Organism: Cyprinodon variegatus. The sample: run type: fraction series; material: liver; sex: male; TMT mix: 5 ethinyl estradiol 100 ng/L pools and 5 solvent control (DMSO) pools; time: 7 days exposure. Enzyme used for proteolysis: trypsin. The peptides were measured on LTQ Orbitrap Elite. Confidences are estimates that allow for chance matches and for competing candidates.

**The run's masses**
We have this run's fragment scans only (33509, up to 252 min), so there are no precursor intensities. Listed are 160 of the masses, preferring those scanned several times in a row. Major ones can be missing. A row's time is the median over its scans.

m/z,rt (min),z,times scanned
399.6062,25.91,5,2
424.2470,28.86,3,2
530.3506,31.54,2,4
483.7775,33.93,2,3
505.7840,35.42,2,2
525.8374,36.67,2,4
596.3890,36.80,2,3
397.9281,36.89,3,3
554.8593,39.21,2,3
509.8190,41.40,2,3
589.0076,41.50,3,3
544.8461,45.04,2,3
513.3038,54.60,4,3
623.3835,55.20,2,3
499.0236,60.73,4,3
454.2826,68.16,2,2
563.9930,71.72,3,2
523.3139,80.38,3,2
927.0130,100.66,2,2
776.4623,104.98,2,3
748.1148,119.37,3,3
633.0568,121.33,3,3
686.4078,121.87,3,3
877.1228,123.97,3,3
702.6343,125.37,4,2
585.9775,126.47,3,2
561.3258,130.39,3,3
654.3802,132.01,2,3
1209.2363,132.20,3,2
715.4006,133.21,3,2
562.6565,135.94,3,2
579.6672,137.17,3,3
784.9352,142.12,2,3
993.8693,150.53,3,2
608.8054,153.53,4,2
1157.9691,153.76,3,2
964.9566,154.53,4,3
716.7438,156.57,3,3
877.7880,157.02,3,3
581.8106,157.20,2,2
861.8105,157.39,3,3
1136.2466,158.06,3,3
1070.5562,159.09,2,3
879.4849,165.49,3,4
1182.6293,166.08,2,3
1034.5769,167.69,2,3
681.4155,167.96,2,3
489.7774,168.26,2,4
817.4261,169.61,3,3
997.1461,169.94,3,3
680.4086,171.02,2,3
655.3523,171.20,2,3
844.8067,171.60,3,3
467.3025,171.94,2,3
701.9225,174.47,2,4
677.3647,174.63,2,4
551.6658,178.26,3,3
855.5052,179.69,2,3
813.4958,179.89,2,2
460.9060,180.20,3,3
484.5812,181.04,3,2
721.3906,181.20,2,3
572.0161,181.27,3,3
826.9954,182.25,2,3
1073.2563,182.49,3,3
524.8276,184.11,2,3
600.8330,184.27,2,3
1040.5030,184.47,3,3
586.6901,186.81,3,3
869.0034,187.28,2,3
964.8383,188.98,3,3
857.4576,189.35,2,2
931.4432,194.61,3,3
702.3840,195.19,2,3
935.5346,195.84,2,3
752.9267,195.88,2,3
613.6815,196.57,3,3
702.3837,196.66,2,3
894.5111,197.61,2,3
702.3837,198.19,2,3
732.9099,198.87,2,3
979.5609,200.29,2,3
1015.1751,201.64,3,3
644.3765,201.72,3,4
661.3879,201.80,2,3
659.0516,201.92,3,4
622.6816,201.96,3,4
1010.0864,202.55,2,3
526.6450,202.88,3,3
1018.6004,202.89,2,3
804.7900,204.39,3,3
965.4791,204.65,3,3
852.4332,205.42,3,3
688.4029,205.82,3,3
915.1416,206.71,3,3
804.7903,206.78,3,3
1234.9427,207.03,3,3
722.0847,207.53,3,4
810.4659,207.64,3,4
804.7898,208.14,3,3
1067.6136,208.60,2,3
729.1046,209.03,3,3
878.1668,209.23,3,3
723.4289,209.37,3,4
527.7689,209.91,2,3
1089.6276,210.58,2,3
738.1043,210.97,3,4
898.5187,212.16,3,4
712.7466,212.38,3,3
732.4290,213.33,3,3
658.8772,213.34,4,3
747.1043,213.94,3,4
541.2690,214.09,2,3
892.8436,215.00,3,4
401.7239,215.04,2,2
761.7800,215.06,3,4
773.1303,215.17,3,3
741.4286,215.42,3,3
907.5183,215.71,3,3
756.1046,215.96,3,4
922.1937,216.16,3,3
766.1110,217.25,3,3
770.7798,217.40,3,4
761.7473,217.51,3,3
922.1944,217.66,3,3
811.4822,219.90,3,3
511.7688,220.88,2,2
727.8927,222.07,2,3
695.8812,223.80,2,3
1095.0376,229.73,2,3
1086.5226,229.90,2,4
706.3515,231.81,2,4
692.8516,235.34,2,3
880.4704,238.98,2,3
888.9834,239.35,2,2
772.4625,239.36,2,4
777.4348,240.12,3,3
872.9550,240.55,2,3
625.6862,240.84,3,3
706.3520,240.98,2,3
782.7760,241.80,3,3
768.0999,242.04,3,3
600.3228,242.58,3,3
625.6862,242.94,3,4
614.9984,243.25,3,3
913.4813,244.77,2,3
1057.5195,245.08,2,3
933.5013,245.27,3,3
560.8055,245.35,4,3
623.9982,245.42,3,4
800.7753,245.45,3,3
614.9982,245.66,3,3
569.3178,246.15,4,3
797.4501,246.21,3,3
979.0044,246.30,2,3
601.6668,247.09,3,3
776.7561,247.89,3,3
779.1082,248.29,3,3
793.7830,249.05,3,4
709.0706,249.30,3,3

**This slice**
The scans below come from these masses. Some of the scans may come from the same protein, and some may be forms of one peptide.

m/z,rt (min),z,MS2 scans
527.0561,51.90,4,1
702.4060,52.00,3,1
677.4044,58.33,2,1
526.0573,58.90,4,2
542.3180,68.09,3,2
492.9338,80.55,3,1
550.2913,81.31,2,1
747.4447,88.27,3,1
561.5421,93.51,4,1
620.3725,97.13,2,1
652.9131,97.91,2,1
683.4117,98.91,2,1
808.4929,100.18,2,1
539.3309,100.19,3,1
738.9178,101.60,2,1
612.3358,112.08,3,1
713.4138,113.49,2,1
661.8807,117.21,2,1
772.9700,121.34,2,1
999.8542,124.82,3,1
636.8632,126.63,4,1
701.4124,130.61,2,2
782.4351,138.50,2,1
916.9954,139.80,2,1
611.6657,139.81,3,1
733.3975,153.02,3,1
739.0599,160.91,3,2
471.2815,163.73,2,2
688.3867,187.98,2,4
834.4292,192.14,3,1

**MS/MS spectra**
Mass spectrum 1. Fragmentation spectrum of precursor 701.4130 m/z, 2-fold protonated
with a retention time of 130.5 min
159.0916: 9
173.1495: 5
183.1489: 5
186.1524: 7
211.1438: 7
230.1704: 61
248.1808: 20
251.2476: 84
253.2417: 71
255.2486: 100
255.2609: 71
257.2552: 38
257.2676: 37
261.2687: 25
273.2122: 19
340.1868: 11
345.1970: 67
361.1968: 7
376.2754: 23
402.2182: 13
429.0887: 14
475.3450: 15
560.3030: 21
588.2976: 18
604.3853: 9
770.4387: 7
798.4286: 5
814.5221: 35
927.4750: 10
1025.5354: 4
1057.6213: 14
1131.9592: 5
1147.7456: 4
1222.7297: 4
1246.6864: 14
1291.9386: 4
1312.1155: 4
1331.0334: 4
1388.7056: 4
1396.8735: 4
Candidate: (tmt)-N(deam)GWPLEVK(tmt) (prob. 0.99)
Labelled peaks: 345.1970 b1+, 230.1704 whole tag, 814.5221 y5+, 376.2754 y1+, 560.3030 a3+, 588.2976 b3+, 475.3450 y2+, 1057.6213 y7+, 402.2182 b2+, 340.1868 internal PLE, 927.4750 b6+, 159.0916 imm(W), 604.3853 y3+, 770.4387 a5+, 798.4286 b5+

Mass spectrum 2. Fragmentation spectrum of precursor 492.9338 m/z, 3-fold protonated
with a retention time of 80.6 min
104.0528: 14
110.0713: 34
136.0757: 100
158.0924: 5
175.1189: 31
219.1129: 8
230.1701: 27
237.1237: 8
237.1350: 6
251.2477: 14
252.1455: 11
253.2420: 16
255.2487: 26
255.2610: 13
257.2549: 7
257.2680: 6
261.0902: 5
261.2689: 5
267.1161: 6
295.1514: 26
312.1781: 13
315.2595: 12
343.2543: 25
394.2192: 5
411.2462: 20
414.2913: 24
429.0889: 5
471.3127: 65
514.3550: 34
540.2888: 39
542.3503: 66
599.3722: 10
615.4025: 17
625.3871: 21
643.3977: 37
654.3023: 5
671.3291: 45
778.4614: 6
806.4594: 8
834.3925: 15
Candidate: (tmt)-LAGATYMEVHR (prob. 0.99)
Labelled peaks: 136.0757 imm(Y), 542.3503 b4+, 471.3127 b3+, 671.3291 y5+, 540.2888 y4+, 643.3977 b5+, 514.3550 a4+, 110.0713 imm(H), 175.1189 y1+, 230.1701 whole tag, 295.1514 y2-NH3+, 343.2543 b1+, 414.2913 b2+, 625.3871 b5-H2O+, 411.2462 y3+, 615.4025 a5+, 834.3925 y6+, 104.0528 imm(M), 312.1781 y2+, 315.2595 a1+, 806.4594 b6+, 778.4614 a6+, 237.1350 internal VH, 261.0902 internal ME, 158.0924 y1-NH3+, 394.2192 y3-NH3+, 654.3023 y5-NH3+

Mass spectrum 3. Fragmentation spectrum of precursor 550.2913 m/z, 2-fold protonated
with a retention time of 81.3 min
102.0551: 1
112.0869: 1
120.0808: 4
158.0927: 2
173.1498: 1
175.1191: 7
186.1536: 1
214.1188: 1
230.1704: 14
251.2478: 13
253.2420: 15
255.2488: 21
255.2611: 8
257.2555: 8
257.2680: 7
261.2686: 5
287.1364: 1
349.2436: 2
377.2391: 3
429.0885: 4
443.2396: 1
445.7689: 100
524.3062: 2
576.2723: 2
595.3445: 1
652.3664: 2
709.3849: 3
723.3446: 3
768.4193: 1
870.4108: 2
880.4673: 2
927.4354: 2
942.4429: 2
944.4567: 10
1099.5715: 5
Candidate: (tmt)-FFAGGSER (prob. 0.90)
Labelled peaks: 230.1704 whole tag, 175.1191 y1+, 1099.5715 precursor+, 120.0808 imm(F), 709.3849 b5+, 723.3446 y7+, 377.2391 b1+, 524.3062 b2+, 576.2723 y6+, 158.0927 y1-NH3+, 349.2436 a1+, 652.3664 b4+, 112.0869 imm(R-NH3), 287.1364 y2-NH3+, 595.3445 b3+, 102.0551 imm(E)

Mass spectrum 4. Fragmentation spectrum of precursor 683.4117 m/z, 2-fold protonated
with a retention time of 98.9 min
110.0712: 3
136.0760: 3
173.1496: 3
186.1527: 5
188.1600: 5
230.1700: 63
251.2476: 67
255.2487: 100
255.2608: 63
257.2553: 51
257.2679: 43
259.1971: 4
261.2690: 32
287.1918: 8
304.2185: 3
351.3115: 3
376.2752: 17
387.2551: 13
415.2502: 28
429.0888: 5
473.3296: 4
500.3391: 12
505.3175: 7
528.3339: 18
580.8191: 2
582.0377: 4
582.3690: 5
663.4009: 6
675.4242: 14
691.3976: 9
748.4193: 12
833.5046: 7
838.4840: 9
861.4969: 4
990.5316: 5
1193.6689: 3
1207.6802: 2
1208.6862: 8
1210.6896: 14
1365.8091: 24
Candidate: (tmt)-GQLYGLEK(tmt) (prob. 0.99)
Labelled peaks: 230.1700 whole tag, 415.2502 b2+, 1365.8091 precursor+, 528.3339 b3+, 376.2752 y1+, 675.4242 y4+, 387.2551 a2+, 500.3391 a3+, 748.4193 b5+, 691.3976 b4+, 838.4840 y5+, 287.1918 b1+, 505.3175 y2+, 833.5046 a6+, 663.4009 a4+, 861.4969 b6+, 259.1971 a1+, 136.0760 imm(Y)

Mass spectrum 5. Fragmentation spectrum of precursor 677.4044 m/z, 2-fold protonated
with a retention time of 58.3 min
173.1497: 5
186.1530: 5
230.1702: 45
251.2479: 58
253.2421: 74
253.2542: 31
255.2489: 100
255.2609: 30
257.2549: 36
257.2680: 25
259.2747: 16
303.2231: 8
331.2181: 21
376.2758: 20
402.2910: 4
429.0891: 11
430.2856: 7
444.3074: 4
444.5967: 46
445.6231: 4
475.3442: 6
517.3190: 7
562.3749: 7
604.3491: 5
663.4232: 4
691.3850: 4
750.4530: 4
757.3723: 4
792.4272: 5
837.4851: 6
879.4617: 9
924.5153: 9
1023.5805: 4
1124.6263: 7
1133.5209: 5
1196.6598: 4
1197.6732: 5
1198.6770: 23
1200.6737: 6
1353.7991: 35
Candidate: (tmt)-TVSSSTSVK(tmt) (prob. 0.99)
Labelled peaks: 230.1702 whole tag, 1353.7991 precursor+, 331.2181 b1+, 376.2758 y1+, 924.5153 y7+, 879.4617 b7+, 303.2231 a1+, 430.2856 b2+, 517.3190 b3+, 562.3749 y3+, 475.3442 y2+, 837.4851 y6+, 792.4272 b6+, 604.3491 b4+, 691.3850 b5+, 402.2910 a2+, 1023.5805 y8+, 663.4232 y4+, 750.4530 y5+

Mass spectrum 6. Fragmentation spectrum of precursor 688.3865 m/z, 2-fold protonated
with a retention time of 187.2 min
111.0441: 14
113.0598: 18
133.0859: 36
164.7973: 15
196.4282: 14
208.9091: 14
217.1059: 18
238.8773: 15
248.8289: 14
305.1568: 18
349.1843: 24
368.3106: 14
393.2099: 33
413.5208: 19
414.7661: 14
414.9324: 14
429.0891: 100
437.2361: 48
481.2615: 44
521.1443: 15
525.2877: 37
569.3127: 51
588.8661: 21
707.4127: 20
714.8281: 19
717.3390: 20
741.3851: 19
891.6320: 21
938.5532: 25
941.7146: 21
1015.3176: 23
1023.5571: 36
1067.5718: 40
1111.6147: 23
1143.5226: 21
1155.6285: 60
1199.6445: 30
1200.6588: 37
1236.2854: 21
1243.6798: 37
Candidate: unassigned

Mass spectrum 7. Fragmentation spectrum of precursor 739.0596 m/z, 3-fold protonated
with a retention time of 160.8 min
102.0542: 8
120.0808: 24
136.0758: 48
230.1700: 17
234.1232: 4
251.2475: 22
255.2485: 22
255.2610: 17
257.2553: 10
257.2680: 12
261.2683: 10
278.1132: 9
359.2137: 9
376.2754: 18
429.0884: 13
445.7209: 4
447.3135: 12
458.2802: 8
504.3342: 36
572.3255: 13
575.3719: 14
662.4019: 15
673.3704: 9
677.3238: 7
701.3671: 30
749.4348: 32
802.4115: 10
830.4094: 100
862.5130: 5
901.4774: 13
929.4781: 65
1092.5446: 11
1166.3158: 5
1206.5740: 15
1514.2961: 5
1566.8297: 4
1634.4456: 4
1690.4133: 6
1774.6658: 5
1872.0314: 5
Candidate: (tmt)-EVNEEVYNFLSSAGAK(tmt) (prob. 0.99)
Labelled peaks: 830.4094 b5+, 929.4781 b6+, 136.0758 imm(Y), 504.3342 y3+, 749.4348 y6+, 701.3671 b4+, 120.0808 imm(F), 376.2754 y1+, 230.1700 whole tag, 662.4019 y5+, 1206.5740 b8+, 575.3719 y4+, 901.4774 a6+, 572.3255 b3+, 447.3135 y2+, 1092.5446 b7+, 802.4115 a5+, 278.1132 internal YN, 359.2137 b1+, 673.3704 a4+, 102.0542 imm(E), 458.2802 b2+, 862.5130 y7+

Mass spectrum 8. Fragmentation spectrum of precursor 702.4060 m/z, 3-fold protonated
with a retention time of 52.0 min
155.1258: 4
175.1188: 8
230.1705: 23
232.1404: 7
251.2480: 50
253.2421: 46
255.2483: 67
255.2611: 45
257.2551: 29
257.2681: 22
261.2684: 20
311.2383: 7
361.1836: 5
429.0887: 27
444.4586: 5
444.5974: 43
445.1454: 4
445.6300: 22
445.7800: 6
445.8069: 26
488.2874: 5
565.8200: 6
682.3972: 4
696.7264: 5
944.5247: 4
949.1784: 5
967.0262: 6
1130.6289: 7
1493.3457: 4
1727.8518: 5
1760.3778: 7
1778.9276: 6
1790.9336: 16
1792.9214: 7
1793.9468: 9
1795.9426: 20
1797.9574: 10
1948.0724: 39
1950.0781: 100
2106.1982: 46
Candidate: (tmt)-MK(tmt)QEPVK(tmt)SEEGR (prob. 0.90)
Labelled peaks: 230.1705 whole tag, 175.1188 y1+, 1130.6289 y8+, 232.1404 y2+, 565.8200 y8++, 696.7264 precursor-NH3+++, 361.1836 y3+, 488.2874 b4++

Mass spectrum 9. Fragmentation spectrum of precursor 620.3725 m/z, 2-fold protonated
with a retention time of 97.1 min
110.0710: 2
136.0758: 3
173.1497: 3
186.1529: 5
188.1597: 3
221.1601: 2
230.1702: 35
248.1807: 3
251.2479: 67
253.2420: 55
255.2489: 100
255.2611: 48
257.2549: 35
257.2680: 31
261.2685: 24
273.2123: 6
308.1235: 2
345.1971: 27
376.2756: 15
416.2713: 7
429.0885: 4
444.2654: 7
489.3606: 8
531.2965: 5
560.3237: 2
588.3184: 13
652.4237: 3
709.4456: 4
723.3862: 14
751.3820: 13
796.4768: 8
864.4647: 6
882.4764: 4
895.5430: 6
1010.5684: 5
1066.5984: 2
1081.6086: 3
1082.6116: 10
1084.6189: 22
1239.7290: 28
Candidate: (tmt)-DVSGYLK(tmt) (prob. 0.99)
Labelled peaks: 230.1702 whole tag, 1239.7290 precursor+, 345.1971 b1+, 376.2756 y1+, 723.3862 a5+, 588.3184 b4+, 751.3820 b5+, 796.4768 y5+, 489.3606 y2+, 444.2654 b2+, 416.2713 a2+, 895.5430 y6+, 864.4647 b6+, 531.2965 b3+, 709.4456 y4+, 136.0758 imm(Y), 652.4237 y3+, 560.3237 a4+

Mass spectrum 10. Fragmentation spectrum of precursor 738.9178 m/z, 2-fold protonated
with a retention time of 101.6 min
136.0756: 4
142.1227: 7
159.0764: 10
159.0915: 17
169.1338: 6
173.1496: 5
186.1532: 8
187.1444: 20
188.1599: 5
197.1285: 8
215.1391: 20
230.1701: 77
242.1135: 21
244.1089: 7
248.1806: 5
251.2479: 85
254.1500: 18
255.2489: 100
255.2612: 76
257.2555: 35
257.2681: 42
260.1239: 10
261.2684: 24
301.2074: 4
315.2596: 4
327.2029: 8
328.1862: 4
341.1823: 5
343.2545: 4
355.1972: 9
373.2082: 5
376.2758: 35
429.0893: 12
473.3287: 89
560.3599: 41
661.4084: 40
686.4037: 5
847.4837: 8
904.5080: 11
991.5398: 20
Candidate: LTGTLSGWTSPK(tmt) (prob. 0.99)
Labelled peaks: 473.3287 y2+, 230.1701 whole tag, 560.3599 y3+, 661.4084 y4+, 376.2758 y1+, 242.1135 internal TGT-H2O, 215.1391 b2+, 187.1444 a2+, 991.5398 y7+, 254.1500 b3-H2O+, 159.0915 imm(W), 904.5080 y6+, 260.1239 internal TGT, 355.1972 b4-H2O+, 197.1285 b2-H2O+, 847.4837 y5+, 373.2082 b4+

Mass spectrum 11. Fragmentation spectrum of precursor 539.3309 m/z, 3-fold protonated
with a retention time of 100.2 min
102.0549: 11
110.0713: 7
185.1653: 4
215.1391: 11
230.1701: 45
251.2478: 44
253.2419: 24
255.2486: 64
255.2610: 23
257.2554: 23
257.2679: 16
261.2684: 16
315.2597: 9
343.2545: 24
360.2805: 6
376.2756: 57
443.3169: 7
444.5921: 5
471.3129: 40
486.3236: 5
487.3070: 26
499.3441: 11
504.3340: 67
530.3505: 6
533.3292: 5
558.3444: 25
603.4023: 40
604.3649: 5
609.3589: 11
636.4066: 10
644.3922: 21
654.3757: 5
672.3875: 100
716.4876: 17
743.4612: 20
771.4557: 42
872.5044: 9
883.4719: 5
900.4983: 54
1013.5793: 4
Candidate: (tmt)-LQSNVEIVQK(tmt) (prob. 0.99)
Labelled peaks: 672.3875 b4+, 504.3340 y2+, 376.2756 y1+, 900.4983 b6+, 230.1701 whole tag, 771.4557 b5+, 471.3129 b2+, 603.4023 y3+, 487.3070 y2-NH3+, 558.3444 b3+, 343.2545 b1+, 644.3922 a4+, 743.4612 a5+, 716.4876 y4+, 102.0549 imm(E), 872.5044 a6+, 315.2597 a1+, 443.3169 a2+, 530.3505 a3+, 654.3757 b4-H2O+, 533.3292 precursor-H2O+++, 883.4719 b6-NH3+, 486.3236 y2-H2O+, 1013.5793 b7+

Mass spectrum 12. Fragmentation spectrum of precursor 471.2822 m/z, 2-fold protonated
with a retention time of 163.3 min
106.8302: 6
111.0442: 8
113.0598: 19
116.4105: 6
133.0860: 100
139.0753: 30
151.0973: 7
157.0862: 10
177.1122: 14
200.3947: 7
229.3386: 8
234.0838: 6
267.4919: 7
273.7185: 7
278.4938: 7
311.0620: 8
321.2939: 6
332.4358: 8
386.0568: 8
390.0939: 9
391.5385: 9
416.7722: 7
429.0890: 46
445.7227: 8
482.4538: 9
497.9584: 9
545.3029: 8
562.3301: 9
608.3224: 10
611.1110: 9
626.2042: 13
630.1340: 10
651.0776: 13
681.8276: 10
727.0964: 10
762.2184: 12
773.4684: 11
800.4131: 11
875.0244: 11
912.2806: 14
Candidate: no confident match

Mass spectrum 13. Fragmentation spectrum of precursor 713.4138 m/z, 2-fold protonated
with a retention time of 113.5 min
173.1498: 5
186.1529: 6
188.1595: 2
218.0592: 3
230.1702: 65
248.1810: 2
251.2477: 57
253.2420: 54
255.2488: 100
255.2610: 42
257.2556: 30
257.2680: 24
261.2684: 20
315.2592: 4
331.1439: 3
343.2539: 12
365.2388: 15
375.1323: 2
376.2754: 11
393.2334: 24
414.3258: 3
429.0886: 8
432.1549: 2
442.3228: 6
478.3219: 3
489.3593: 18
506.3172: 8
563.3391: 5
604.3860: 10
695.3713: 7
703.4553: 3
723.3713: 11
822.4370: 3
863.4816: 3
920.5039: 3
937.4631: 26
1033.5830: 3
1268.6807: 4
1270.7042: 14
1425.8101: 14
Candidate: (tmt)-YLGC(cam)VDIK(tmt) (prob. 0.99)
Labelled peaks: 230.1702 whole tag, 937.4631 b6+, 393.2334 b1+, 489.3593 y2+, 365.2388 a1+, 1425.8101 precursor+, 723.3713 b4+, 376.2754 y1+, 604.3860 y3+, 506.3172 b2+, 695.3713 a4+, 563.3391 b3+, 920.5039 y6+, 331.1439 internal LGC(cam), 703.4553 y4+, 1033.5830 y7+, 822.4370 b5+, 863.4816 y5+, 478.3219 a2+, 432.1549 internal GC(cam)VD, 375.1323 internal C(cam)VD

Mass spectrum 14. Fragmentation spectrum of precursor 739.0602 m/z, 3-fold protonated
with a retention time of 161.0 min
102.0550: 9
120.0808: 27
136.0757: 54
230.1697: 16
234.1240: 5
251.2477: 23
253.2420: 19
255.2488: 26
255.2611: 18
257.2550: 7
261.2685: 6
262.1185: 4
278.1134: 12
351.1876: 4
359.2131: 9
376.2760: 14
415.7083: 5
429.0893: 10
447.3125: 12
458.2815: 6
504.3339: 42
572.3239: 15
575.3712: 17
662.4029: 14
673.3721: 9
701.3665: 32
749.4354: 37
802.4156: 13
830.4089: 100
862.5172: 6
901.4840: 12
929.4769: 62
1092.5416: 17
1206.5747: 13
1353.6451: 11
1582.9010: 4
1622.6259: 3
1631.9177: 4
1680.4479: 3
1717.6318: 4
Same precursor as scan 7 and at about the same time. Shared peaks include scan 7's b8+, y1+, y2+, y3+, y4+, y5+, y6+ and y7+.
Candidate: (tmt)-EVNEEVYNFLSSAGAK(tmt) (prob. 0.99)
Labelled peaks: 830.4089 b5+, 929.4769 b6+, 136.0757 imm(Y), 504.3339 y3+, 749.4354 y6+, 701.3665 b4+, 120.0808 imm(F), 575.3712 y4+, 1092.5416 b7+, 230.1697 whole tag, 572.3239 b3+, 376.2760 y1+, 662.4029 y5+, 1206.5747 b8+, 802.4156 a5+, 447.3125 y2+, 901.4840 a6+, 278.1134 internal YN, 1353.6451 b9+, 359.2131 b1+, 102.0550 imm(E), 673.3721 a4+, 862.5172 y7+, 458.2815 b2+, 234.1240 internal NF-CO, 262.1185 internal NF

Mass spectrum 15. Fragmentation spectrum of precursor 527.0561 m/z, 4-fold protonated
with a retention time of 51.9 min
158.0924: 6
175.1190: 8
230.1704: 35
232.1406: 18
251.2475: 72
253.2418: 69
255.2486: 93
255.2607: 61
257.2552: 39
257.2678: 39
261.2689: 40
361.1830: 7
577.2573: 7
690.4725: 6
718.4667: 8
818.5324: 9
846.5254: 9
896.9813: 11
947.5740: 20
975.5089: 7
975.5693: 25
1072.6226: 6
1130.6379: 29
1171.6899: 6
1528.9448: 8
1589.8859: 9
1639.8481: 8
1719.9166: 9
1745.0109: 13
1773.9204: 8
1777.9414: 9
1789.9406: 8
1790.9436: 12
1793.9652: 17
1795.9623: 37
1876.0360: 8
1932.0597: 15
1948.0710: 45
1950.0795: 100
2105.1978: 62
The same neutral mass as scan 8, at another charge and at about the same time. Shared peaks include that scan's y1+, y2+, y3+ and y8+.
Candidate: (tmt)-MK(tmt)QEPVK(tmt)SEEGR (prob. 0.99)
Labelled peaks: 2105.1978 precursor+, 230.1704 whole tag, 1130.6379 y8+, 975.5693 b4+, 947.5740 a4+, 232.1406 y2+, 1745.0109 b9+, 846.5254 b3+, 818.5324 a3+, 718.4667 b2+, 1528.9448 b7+, 175.1190 y1+, 361.1830 y3+, 577.2573 y5+, 1171.6899 b6+, 158.0924 y1-NH3+, 690.4725 a2+, 1072.6226 b5+

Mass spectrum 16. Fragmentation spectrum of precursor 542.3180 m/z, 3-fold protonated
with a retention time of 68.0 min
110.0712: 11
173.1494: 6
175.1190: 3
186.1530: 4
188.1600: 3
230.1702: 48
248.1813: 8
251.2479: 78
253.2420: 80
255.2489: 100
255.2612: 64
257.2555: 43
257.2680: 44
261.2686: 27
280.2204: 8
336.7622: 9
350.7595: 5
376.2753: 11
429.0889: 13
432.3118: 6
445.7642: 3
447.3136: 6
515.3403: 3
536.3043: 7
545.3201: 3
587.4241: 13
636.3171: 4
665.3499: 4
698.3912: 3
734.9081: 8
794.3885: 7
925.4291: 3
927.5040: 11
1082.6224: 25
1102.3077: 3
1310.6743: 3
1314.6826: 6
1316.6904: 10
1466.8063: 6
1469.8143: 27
Candidate: (tmt)-K(tmt)IMEEC(cam)K(tmt) (prob. 0.90)
Labelled peaks: 230.1702 whole tag, 587.4241 b1+, 376.2753 y1+, 794.3885 y4+, 536.3043 y2+, 350.7595 b2++, 665.3499 y3+, 925.4291 y5+, 545.3201 b5++

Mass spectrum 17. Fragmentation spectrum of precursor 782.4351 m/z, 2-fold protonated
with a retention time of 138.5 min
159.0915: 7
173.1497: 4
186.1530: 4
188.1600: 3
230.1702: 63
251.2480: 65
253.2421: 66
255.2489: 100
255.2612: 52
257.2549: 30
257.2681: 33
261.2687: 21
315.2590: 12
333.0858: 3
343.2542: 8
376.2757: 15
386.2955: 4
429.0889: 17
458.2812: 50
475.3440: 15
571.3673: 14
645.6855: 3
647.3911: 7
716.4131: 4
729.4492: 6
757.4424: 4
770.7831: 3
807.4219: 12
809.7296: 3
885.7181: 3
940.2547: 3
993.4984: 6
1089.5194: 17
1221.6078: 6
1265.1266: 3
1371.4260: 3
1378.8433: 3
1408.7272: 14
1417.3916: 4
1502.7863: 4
Candidate: (tmt)-LDLWC(cam)GDVK(tmt) (prob. 0.99)
Labelled peaks: 230.1702 whole tag, 458.2812 b2+, 1089.5194 b7+, 475.3440 y2+, 376.2757 y1+, 571.3673 b3+, 315.2590 a1+, 807.4219 y5+, 343.2542 b1+, 647.3911 y4+, 159.0915 imm(W), 729.4492 a4+, 993.4984 y6+, 1221.6078 y8+, 757.4424 b4+, 333.0858 internal C(cam)GD

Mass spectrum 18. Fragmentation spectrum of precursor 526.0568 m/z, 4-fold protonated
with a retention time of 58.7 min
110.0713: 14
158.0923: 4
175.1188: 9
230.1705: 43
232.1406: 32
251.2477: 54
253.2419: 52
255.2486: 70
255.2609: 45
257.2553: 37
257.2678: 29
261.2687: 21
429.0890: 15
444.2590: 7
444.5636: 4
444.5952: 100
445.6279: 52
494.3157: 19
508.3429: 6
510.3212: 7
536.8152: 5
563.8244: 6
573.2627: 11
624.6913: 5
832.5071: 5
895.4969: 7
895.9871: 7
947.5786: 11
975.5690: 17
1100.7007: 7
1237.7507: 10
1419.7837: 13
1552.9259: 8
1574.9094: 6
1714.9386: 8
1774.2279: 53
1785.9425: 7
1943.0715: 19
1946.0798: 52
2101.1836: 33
Candidate: (tmt)-MK(tmt)QEPVK(tmt)PEDGR (prob. 0.90)
Labelled peaks: 230.1705 whole tag, 232.1406 y2+, 975.5690 b4+, 573.2627 y5+, 947.5786 a4+, 175.1188 y1+, 510.3212 b7+++, 563.8244 y8++, 536.8152 b5++, 158.0923 y1-NH3+

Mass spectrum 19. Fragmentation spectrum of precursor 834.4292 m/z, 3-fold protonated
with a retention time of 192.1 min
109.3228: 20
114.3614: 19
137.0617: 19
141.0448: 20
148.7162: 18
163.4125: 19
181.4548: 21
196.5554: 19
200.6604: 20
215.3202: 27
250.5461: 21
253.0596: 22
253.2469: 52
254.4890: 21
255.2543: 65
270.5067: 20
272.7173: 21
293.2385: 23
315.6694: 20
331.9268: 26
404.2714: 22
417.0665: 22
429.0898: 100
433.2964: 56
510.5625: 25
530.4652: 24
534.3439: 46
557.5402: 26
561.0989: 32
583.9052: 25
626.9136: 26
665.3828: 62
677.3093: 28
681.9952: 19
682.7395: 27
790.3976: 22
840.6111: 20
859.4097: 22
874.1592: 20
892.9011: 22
Candidate: (tmt)-ADC(cam)TISMSDTDLLALMTGK(tmt) (prob. 0.90)
Labelled peaks: 665.3828 y4+, 433.2964 y2+, 534.3439 y3+, 677.3093 b4+, 859.4097 b6-H2O+, 790.3976 b5+

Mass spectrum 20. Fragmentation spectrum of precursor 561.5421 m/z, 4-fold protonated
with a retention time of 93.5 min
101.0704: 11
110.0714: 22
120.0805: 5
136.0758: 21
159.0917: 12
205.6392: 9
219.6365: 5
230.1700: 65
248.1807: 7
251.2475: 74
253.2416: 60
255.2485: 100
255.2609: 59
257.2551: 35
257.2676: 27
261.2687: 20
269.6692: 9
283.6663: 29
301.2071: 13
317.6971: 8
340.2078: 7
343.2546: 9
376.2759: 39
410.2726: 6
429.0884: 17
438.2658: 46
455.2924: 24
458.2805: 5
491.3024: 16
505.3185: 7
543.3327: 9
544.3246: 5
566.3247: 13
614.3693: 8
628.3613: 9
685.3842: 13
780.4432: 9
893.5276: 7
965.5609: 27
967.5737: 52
Candidate: (tmt)-AHQLVMEGYNWGHDK(tmt) (prob. 0.99)
Labelled peaks: 230.1700 whole tag, 438.2658 b2+, 376.2759 y1+, 283.6663 b3++, 110.0714 imm(H), 136.0758 imm(Y), 491.3024 y2+, 301.2071 b1+, 566.3247 b3+, 685.3842 y4+, 159.0917 imm(W), 101.0704 imm(Q), 628.3613 y3+, 340.2078 b4++, 410.2726 a2+, 219.6365 b2++

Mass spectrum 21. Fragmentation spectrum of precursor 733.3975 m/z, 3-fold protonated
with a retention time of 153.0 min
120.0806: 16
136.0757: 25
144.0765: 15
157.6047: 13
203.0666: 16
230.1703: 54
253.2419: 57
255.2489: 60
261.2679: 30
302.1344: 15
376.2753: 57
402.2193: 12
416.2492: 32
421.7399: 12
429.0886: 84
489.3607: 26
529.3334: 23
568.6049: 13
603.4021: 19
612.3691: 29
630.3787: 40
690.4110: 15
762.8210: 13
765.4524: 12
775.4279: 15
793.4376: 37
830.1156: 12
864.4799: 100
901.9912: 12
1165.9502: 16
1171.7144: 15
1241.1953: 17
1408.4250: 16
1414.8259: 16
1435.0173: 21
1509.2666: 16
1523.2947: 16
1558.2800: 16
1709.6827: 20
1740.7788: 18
Candidate: (tmt)-WITYAIASDSEENLK(tmt) (prob. 0.99)
Labelled peaks: 864.4799 b5+, 376.2753 y1+, 230.1703 whole tag, 630.3787 b3+, 793.4376 b4+, 416.2492 b1+, 612.3691 b3-H2O+, 489.3607 y2+, 136.0757 imm(Y), 529.3334 b2+, 603.4021 y3+, 775.4279 b4-H2O+, 765.4524 a4+

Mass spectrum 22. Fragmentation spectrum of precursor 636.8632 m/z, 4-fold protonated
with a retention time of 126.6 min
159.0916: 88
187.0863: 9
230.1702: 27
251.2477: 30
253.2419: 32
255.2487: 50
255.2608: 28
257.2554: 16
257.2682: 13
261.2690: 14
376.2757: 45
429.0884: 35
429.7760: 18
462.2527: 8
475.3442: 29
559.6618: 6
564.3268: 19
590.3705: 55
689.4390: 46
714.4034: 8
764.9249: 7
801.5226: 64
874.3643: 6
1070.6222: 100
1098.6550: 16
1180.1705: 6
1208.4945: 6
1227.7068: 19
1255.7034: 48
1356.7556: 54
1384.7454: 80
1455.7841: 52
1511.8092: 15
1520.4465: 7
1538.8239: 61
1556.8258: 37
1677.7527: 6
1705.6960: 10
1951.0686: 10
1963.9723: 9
Candidate: (tmt)-VK(tmt)DGPN(deam)GQEATWIVDVK(tmt) (prob. 0.95)
Labelled peaks: 1070.6222 b6+, 159.0916 imm(W), 1384.7454 b9+, 801.5226 b3+, 1538.8239 b11-H2O+, 590.3705 y3+, 1356.7556 a9+, 1455.7841 b10+, 1255.7034 b8+, 689.4390 y4+, 376.2757 y1+, 1556.8258 b11+, 475.3442 y2+, 230.1702 whole tag, 1227.7068 a8+, 564.3268 b7++, 429.7760 b4++

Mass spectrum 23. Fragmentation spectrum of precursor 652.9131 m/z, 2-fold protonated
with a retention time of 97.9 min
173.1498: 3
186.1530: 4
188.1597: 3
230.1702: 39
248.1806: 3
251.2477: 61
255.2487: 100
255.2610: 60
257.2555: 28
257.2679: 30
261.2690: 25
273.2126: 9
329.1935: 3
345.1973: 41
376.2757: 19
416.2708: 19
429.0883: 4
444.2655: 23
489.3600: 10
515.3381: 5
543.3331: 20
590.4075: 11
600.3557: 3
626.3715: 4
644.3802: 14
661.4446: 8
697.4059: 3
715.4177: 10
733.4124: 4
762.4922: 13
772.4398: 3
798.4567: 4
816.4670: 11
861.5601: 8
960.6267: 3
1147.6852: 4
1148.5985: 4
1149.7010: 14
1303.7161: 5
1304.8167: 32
Candidate: (tmt)-DVVTATLK(tmt) (prob. 0.99)
Labelled peaks: 345.1973 b1+, 230.1702 whole tag, 1304.8167 precursor+, 444.2655 b2+, 543.3331 b3+, 376.2757 y1+, 416.2708 a2+, 644.3802 b4+, 762.4922 y5+, 816.4670 b6+, 590.4075 y3+, 489.3600 y2+, 715.4177 b5+, 661.4446 y4+, 861.5601 y6+, 515.3381 a3+, 798.4567 b6-H2O+, 626.3715 b4-H2O+, 697.4059 b5-H2O+, 960.6267 y7+

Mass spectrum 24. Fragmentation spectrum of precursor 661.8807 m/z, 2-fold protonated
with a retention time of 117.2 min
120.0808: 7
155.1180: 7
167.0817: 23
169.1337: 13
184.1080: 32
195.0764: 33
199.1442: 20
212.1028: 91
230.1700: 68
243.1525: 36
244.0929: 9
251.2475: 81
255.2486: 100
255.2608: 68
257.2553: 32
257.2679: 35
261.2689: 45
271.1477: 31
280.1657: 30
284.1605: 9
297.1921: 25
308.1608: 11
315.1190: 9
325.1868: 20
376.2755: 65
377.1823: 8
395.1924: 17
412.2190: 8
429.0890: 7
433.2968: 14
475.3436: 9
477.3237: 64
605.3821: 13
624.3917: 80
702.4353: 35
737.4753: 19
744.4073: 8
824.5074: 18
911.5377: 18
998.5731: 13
Candidate: no confident match

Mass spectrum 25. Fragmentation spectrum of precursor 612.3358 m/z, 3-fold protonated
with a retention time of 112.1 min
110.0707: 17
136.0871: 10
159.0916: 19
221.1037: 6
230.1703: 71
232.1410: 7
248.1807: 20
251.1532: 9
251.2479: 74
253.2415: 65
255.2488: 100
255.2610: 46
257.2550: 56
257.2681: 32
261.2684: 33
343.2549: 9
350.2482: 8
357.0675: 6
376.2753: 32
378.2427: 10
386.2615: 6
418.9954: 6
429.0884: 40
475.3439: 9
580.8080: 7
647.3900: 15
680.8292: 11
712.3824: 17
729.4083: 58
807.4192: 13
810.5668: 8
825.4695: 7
Compared with scan 17, the neutral mass is about 271.13 Da heavier. The peaks in common include scan 17's y1+, y2+, y4+ and y5+. Moved by the same mass: scan 17's b2+ to 729.4083 (b4+ here).
Candidate: (tmt)-DRLDLWC(cam)GDVK(tmt) (prob. 0.99)
Labelled peaks: 230.1703 whole tag, 729.4083 b4+, 376.2753 y1+, 159.0916 imm(W), 712.3824 b4-NH3+, 647.3900 y4+, 807.4192 y5+, 680.8292 b9++, 475.3439 y2+, 251.1532 b2++, 825.4695 b5-NH3+

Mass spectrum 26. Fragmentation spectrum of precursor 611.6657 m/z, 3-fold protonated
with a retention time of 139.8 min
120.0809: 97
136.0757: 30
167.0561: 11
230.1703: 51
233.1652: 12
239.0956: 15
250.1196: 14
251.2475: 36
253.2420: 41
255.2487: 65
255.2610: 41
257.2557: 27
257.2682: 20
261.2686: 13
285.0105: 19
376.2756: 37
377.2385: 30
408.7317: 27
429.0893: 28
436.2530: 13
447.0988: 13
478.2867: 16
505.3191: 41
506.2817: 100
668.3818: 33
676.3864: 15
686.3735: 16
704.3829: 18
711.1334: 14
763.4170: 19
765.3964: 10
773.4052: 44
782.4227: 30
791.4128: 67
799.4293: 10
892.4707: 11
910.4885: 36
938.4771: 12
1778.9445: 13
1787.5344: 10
Candidate: (tmt)-FEPTSFINYEK(tmt) (prob. 0.99)
Labelled peaks: 506.2817 b2+, 120.0809 imm(F), 791.4128 b5+, 230.1703 whole tag, 773.4052 b5-H2O+, 505.3191 y2+, 376.2756 y1+, 910.4885 a6+, 668.3818 y3+, 377.2385 b1+, 136.0757 imm(Y), 782.4227 y4+, 763.4170 a5+, 704.3829 b4+, 686.3735 b4-H2O+, 478.2867 a2+, 676.3864 a4+, 938.4771 b6+, 765.3964 y4-NH3+

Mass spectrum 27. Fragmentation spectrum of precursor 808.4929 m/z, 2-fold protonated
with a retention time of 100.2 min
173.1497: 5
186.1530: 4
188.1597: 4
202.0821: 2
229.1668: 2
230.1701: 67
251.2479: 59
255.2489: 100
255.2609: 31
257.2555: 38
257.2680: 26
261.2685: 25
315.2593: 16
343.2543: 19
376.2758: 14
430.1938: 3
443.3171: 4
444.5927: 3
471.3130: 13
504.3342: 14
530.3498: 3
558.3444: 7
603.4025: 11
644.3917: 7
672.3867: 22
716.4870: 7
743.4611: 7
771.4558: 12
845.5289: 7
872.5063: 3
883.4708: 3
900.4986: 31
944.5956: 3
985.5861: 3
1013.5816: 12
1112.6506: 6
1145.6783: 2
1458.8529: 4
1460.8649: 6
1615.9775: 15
The same neutral mass as scan 11, in a different charge state and at about the same time. The peaks in common include that scan's b4+, b5+, b6+, b7+, y1+, y2+, y3+ and y4+.
Candidate: (tmt)-LQSNVEIVQK(tmt) (prob. 0.99)
Labelled peaks: 230.1701 whole tag, 900.4986 b6+, 672.3867 b4+, 343.2543 b1+, 315.2593 a1+, 1615.9775 precursor+, 504.3342 y2+, 376.2758 y1+, 471.3130 b2+, 1013.5816 b7+, 771.4558 b5+, 603.4025 y3+, 558.3444 b3+, 743.4611 a5+, 644.3917 a4+, 845.5289 y5+, 716.4870 y4+, 1112.6506 b8+, 443.3171 a2+, 985.5861 a7+, 872.5063 a6+, 883.4708 b6-NH3+, 530.3498 a3+, 430.1938 internal SNVE, 944.5956 y6+, 1145.6783 y8+

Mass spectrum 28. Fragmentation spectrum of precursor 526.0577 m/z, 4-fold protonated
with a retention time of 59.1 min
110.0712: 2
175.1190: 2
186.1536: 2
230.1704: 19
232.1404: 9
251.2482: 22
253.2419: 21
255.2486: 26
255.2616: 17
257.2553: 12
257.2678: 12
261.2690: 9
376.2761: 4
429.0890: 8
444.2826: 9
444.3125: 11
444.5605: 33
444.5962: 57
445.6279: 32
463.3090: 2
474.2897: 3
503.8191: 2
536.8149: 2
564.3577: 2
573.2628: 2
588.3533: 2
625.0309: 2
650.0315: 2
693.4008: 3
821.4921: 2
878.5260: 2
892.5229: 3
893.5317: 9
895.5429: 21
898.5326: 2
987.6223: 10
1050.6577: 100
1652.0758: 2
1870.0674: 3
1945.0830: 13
Same precursor as scan 18 and at about the same time. Shared peaks include that scan's b5++, y1+, y2+ and y5+.
Candidate: (tmt)-MK(tmt)QEPVK(tmt)PEDGR (prob. 0.90)
Labelled peaks: 230.1704 whole tag, 232.1404 y2+, 1870.0674 b10+, 573.2628 y5+, 536.8149 b5++, 175.1190 y1+

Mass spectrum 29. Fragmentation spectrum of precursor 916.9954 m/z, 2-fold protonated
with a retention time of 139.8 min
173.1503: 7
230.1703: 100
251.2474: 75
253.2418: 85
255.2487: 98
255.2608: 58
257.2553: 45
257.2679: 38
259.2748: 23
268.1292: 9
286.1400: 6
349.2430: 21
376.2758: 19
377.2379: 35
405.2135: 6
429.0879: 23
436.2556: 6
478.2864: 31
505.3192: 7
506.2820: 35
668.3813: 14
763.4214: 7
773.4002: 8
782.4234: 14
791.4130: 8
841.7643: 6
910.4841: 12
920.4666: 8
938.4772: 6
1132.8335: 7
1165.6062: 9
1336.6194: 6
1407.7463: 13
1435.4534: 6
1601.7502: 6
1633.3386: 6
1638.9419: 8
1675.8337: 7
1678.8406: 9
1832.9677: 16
Same neutral mass as scan 26, in a different charge state and at about the same time. Recurring here: that scan's b1+, b2+, b5+, b6+, y1+, y2+, y3+ and y4+.
Candidate: (tmt)-FEPTSFINYEK(tmt) (prob. 0.99)
Labelled peaks: 230.1703 whole tag, 506.2820 b2+, 377.2379 b1+, 478.2864 a2+, 349.2430 a1+, 376.2758 y1+, 668.3813 y3+, 782.4234 y4+, 910.4841 a6+, 1165.6062 b8+, 268.1292 internal PTS-H2O, 920.4666 b6-H2O+, 791.4130 b5+, 773.4002 b5-H2O+, 505.3192 y2+, 763.4214 a5+, 938.4772 b6+, 286.1400 internal PTS

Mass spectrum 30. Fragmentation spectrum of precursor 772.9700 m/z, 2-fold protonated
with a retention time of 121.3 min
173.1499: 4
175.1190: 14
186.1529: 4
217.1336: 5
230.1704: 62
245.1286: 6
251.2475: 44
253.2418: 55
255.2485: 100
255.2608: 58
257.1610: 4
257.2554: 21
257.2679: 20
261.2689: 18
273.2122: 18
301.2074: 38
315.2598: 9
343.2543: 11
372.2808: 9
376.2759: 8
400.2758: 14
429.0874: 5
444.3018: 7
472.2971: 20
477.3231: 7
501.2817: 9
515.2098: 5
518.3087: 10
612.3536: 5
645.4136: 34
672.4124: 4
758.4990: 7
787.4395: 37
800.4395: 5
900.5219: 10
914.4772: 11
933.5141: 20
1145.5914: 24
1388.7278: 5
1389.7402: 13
Candidate: (tmt)-LEISDLPATK(tmt) (prob. 0.99)
Labelled peaks: 230.1704 whole tag, 787.4395 b5+, 645.4136 y4+, 472.2971 b2+, 343.2543 b1+, 900.5219 b6+, 315.2598 a1+, 376.2759 y1+, 477.3231 y2+, 444.3018 a2+, 758.4990 y5+, 672.4124 b4+

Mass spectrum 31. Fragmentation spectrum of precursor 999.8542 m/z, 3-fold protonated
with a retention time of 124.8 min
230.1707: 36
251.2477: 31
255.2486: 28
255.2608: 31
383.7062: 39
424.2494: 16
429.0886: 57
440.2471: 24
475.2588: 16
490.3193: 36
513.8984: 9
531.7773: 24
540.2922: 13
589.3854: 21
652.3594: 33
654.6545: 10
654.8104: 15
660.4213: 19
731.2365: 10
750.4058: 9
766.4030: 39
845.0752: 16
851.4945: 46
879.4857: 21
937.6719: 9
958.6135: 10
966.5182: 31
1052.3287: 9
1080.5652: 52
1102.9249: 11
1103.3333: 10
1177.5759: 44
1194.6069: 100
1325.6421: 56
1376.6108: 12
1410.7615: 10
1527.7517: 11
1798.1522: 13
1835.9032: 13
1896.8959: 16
Candidate: (tmt)-GHLDNISNNMLIGAVNSENDAVNK(tmt) (prob. 0.90)
Labelled peaks: 1194.6069 b9+, 1325.6421 b10+, 1080.5652 b8+, 851.4945 a6+, 1177.5759 b9-NH3+, 383.7062 b5++, 766.4030 b5+, 230.1707 whole tag, 490.3193 y2+, 652.3594 b4+, 966.5182 b7+, 531.7773 b8-H2O++, 440.2471 b6++, 879.4857 b6+, 589.3854 y3+, 660.4213 y4+, 424.2494 b2+, 654.8104 b10-NH3++

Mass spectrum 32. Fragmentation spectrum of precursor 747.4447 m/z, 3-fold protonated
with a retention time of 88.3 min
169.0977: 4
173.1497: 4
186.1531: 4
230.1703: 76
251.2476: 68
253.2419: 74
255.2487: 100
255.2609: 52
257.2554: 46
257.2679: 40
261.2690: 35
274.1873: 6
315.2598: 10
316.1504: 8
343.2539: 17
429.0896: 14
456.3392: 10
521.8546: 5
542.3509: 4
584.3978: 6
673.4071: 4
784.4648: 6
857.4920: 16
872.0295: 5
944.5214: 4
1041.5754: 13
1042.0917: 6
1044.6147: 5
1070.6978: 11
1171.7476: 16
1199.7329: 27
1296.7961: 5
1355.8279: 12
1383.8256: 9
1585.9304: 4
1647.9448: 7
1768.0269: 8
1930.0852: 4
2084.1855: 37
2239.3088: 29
Candidate: (tmt)-LLQK(tmt)EEPSPSK(tmt)PAE (prob. 0.99)
Labelled peaks: 230.1703 whole tag, 1199.7329 b6+, 343.2539 b1+, 857.4920 y6+, 1171.7476 a6+, 1041.5754 y8+, 1355.8279 a8+, 1070.6978 b5+, 456.3392 b2+, 315.2598 a1+, 1383.8256 b8+, 316.1504 y3+, 784.4648 b10++, 584.3978 b3+, 1296.7961 b7+, 673.4071 y4+, 944.5214 y7+

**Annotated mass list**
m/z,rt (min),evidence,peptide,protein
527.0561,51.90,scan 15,(tmt)-MK(tmt)QEPVK(tmt)SEEGR,"a variant or close relative of Ras homolog gene family, member Ab (A0A3Q2DXK1)"
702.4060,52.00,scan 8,(tmt)-MK(tmt)QEPVK(tmt)SEEGR,"a variant or close relative of Ras homolog gene family, member Ab (A0A3Q2DXK1)"
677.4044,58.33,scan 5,(tmt)-TVSSSTSVK(tmt),VAMP associated protein B and C (A0A3Q2C884)
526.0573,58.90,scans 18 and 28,(tmt)-MK(tmt)QEPVK(tmt)PEDGR,"Ras homolog gene family, member Ab (A0A3Q2DXK1)"
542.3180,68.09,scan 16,(tmt)-K(tmt)IMEEC(cam)K(tmt),VAMP associated protein B and C (A0A3Q2C884)
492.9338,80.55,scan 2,(tmt)-LAGATYMEVHR,Probable imidazolonepropionase (A0A3Q2FY18)
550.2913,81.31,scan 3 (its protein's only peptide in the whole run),(tmt)-FFAGGSER,NSFL1 cofactor p47 (A0A3Q2E0T4) (rests on one peptide)
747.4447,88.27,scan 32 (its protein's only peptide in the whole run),(tmt)-LLQK(tmt)EEPSPSK(tmt)PAE,"Protein preY, mitochondrial (A0A3Q2GS10) (rests on one peptide)"
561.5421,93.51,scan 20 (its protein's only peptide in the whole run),(tmt)-AHQLVMEGYNWGHDK(tmt),Serine/threonine-protein phosphatase (A0A3Q2D8W4) (rests on one peptide)
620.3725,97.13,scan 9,(tmt)-DVSGYLK(tmt),26S proteasome non-ATPase regulatory subunit 13 (A0A3Q2CC38)
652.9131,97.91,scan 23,(tmt)-DVVTATLK(tmt),VAMP associated protein B and C (A0A3Q2C884)
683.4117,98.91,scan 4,(tmt)-GQLYGLEK(tmt),La ribonucleoprotein 1B (A0A3Q2DRC5)
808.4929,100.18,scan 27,(tmt)-LQSNVEIVQK(tmt),"Aconitase 2, mitochondrial (A0A3Q2FJS2)"
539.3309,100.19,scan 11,(tmt)-LQSNVEIVQK(tmt),"Aconitase 2, mitochondrial (A0A3Q2FJS2)"
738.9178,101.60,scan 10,LTGTLSGWTSPK(tmt),"Aconitase 2, mitochondrial (A0A3Q2FJS2)"
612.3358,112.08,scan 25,(tmt)-DRLDLWC(cam)GDVK(tmt),26S proteasome non-ATPase regulatory subunit 13 (A0A3Q2CC38)
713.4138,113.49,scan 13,(tmt)-YLGC(cam)VDIK(tmt),26S proteasome non-ATPase regulatory subunit 13 (A0A3Q2CC38)
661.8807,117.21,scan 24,unassigned,-
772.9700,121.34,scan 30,(tmt)-LEISDLPATK(tmt),26S proteasome non-ATPase regulatory subunit 13 (A0A3Q2CC38)
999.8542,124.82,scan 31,(tmt)-GHLDNISNNMLIGAVNSENDAVNK(tmt),"Aconitase 2, mitochondrial (A0A3Q2FJS2)"
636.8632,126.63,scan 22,(tmt)-VK(tmt)DGPN(deam)GQEATWIVDVK(tmt),Sterol carrier protein 2b (A0A3Q2GC28)
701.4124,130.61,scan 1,(tmt)-N(deam)GWPLEVK(tmt),"Aconitase 2, mitochondrial (A0A3Q2FJS2)"
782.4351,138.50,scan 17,(tmt)-LDLWC(cam)GDVK(tmt),26S proteasome non-ATPase regulatory subunit 13 (A0A3Q2CC38)
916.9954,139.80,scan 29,(tmt)-FEPTSFINYEK(tmt),"Aconitase 2, mitochondrial (A0A3Q2FJS2)"
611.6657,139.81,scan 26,(tmt)-FEPTSFINYEK(tmt),"Aconitase 2, mitochondrial (A0A3Q2FJS2)"
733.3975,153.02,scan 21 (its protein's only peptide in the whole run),(tmt)-WITYAIASDSEENLK(tmt),Apolipoprotein M (A0A3Q2EHY2) (rests on one peptide)
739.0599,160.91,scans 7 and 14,(tmt)-EVNEEVYNFLSSAGAK(tmt),"Aconitase 2, mitochondrial (A0A3Q2FJS2)"
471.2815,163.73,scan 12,unassigned,-
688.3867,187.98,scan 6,unassigned,-
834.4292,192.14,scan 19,(tmt)-ADC(cam)TISMSDTDLLALMTGK(tmt),Sterol carrier protein 2b (A0A3Q2GC28)

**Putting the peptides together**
- Scans 1, 7, 10, 11, 14, 26, 27, 29 and 31: 6 peptides of Aconitase 2, mitochondrial (A0A3Q2FJS2). These scans cover residues 30-50, 138-153, 227-238, 364-371 and 572-595 of its 744 residues.
- Scans 5, 16 and 23: 3 peptides of VAMP associated protein B and C (A0A3Q2C884). These scans cover residues 24-31, 140-148 and 169-175 of its 247 residues.
- Scans 8, 15, 18 and 28: 2 peptides of Ras homolog gene family, member Ab (A0A3Q2DXK1) or of its close relatives.
- Scans 9, 13, 17, 25 and 30: 5 peptides of 26S proteasome non-ATPase regulatory subunit 13 (A0A3Q2CC38). These scans cover residues 3-9, 125-134, 181-188 and 353-363 of its 378 residues.
- Scans 19 and 22: 2 peptides of Sterol carrier protein 2b (A0A3Q2GC28). These scans cover residues 48-64 and 78-96 of its 132 residues.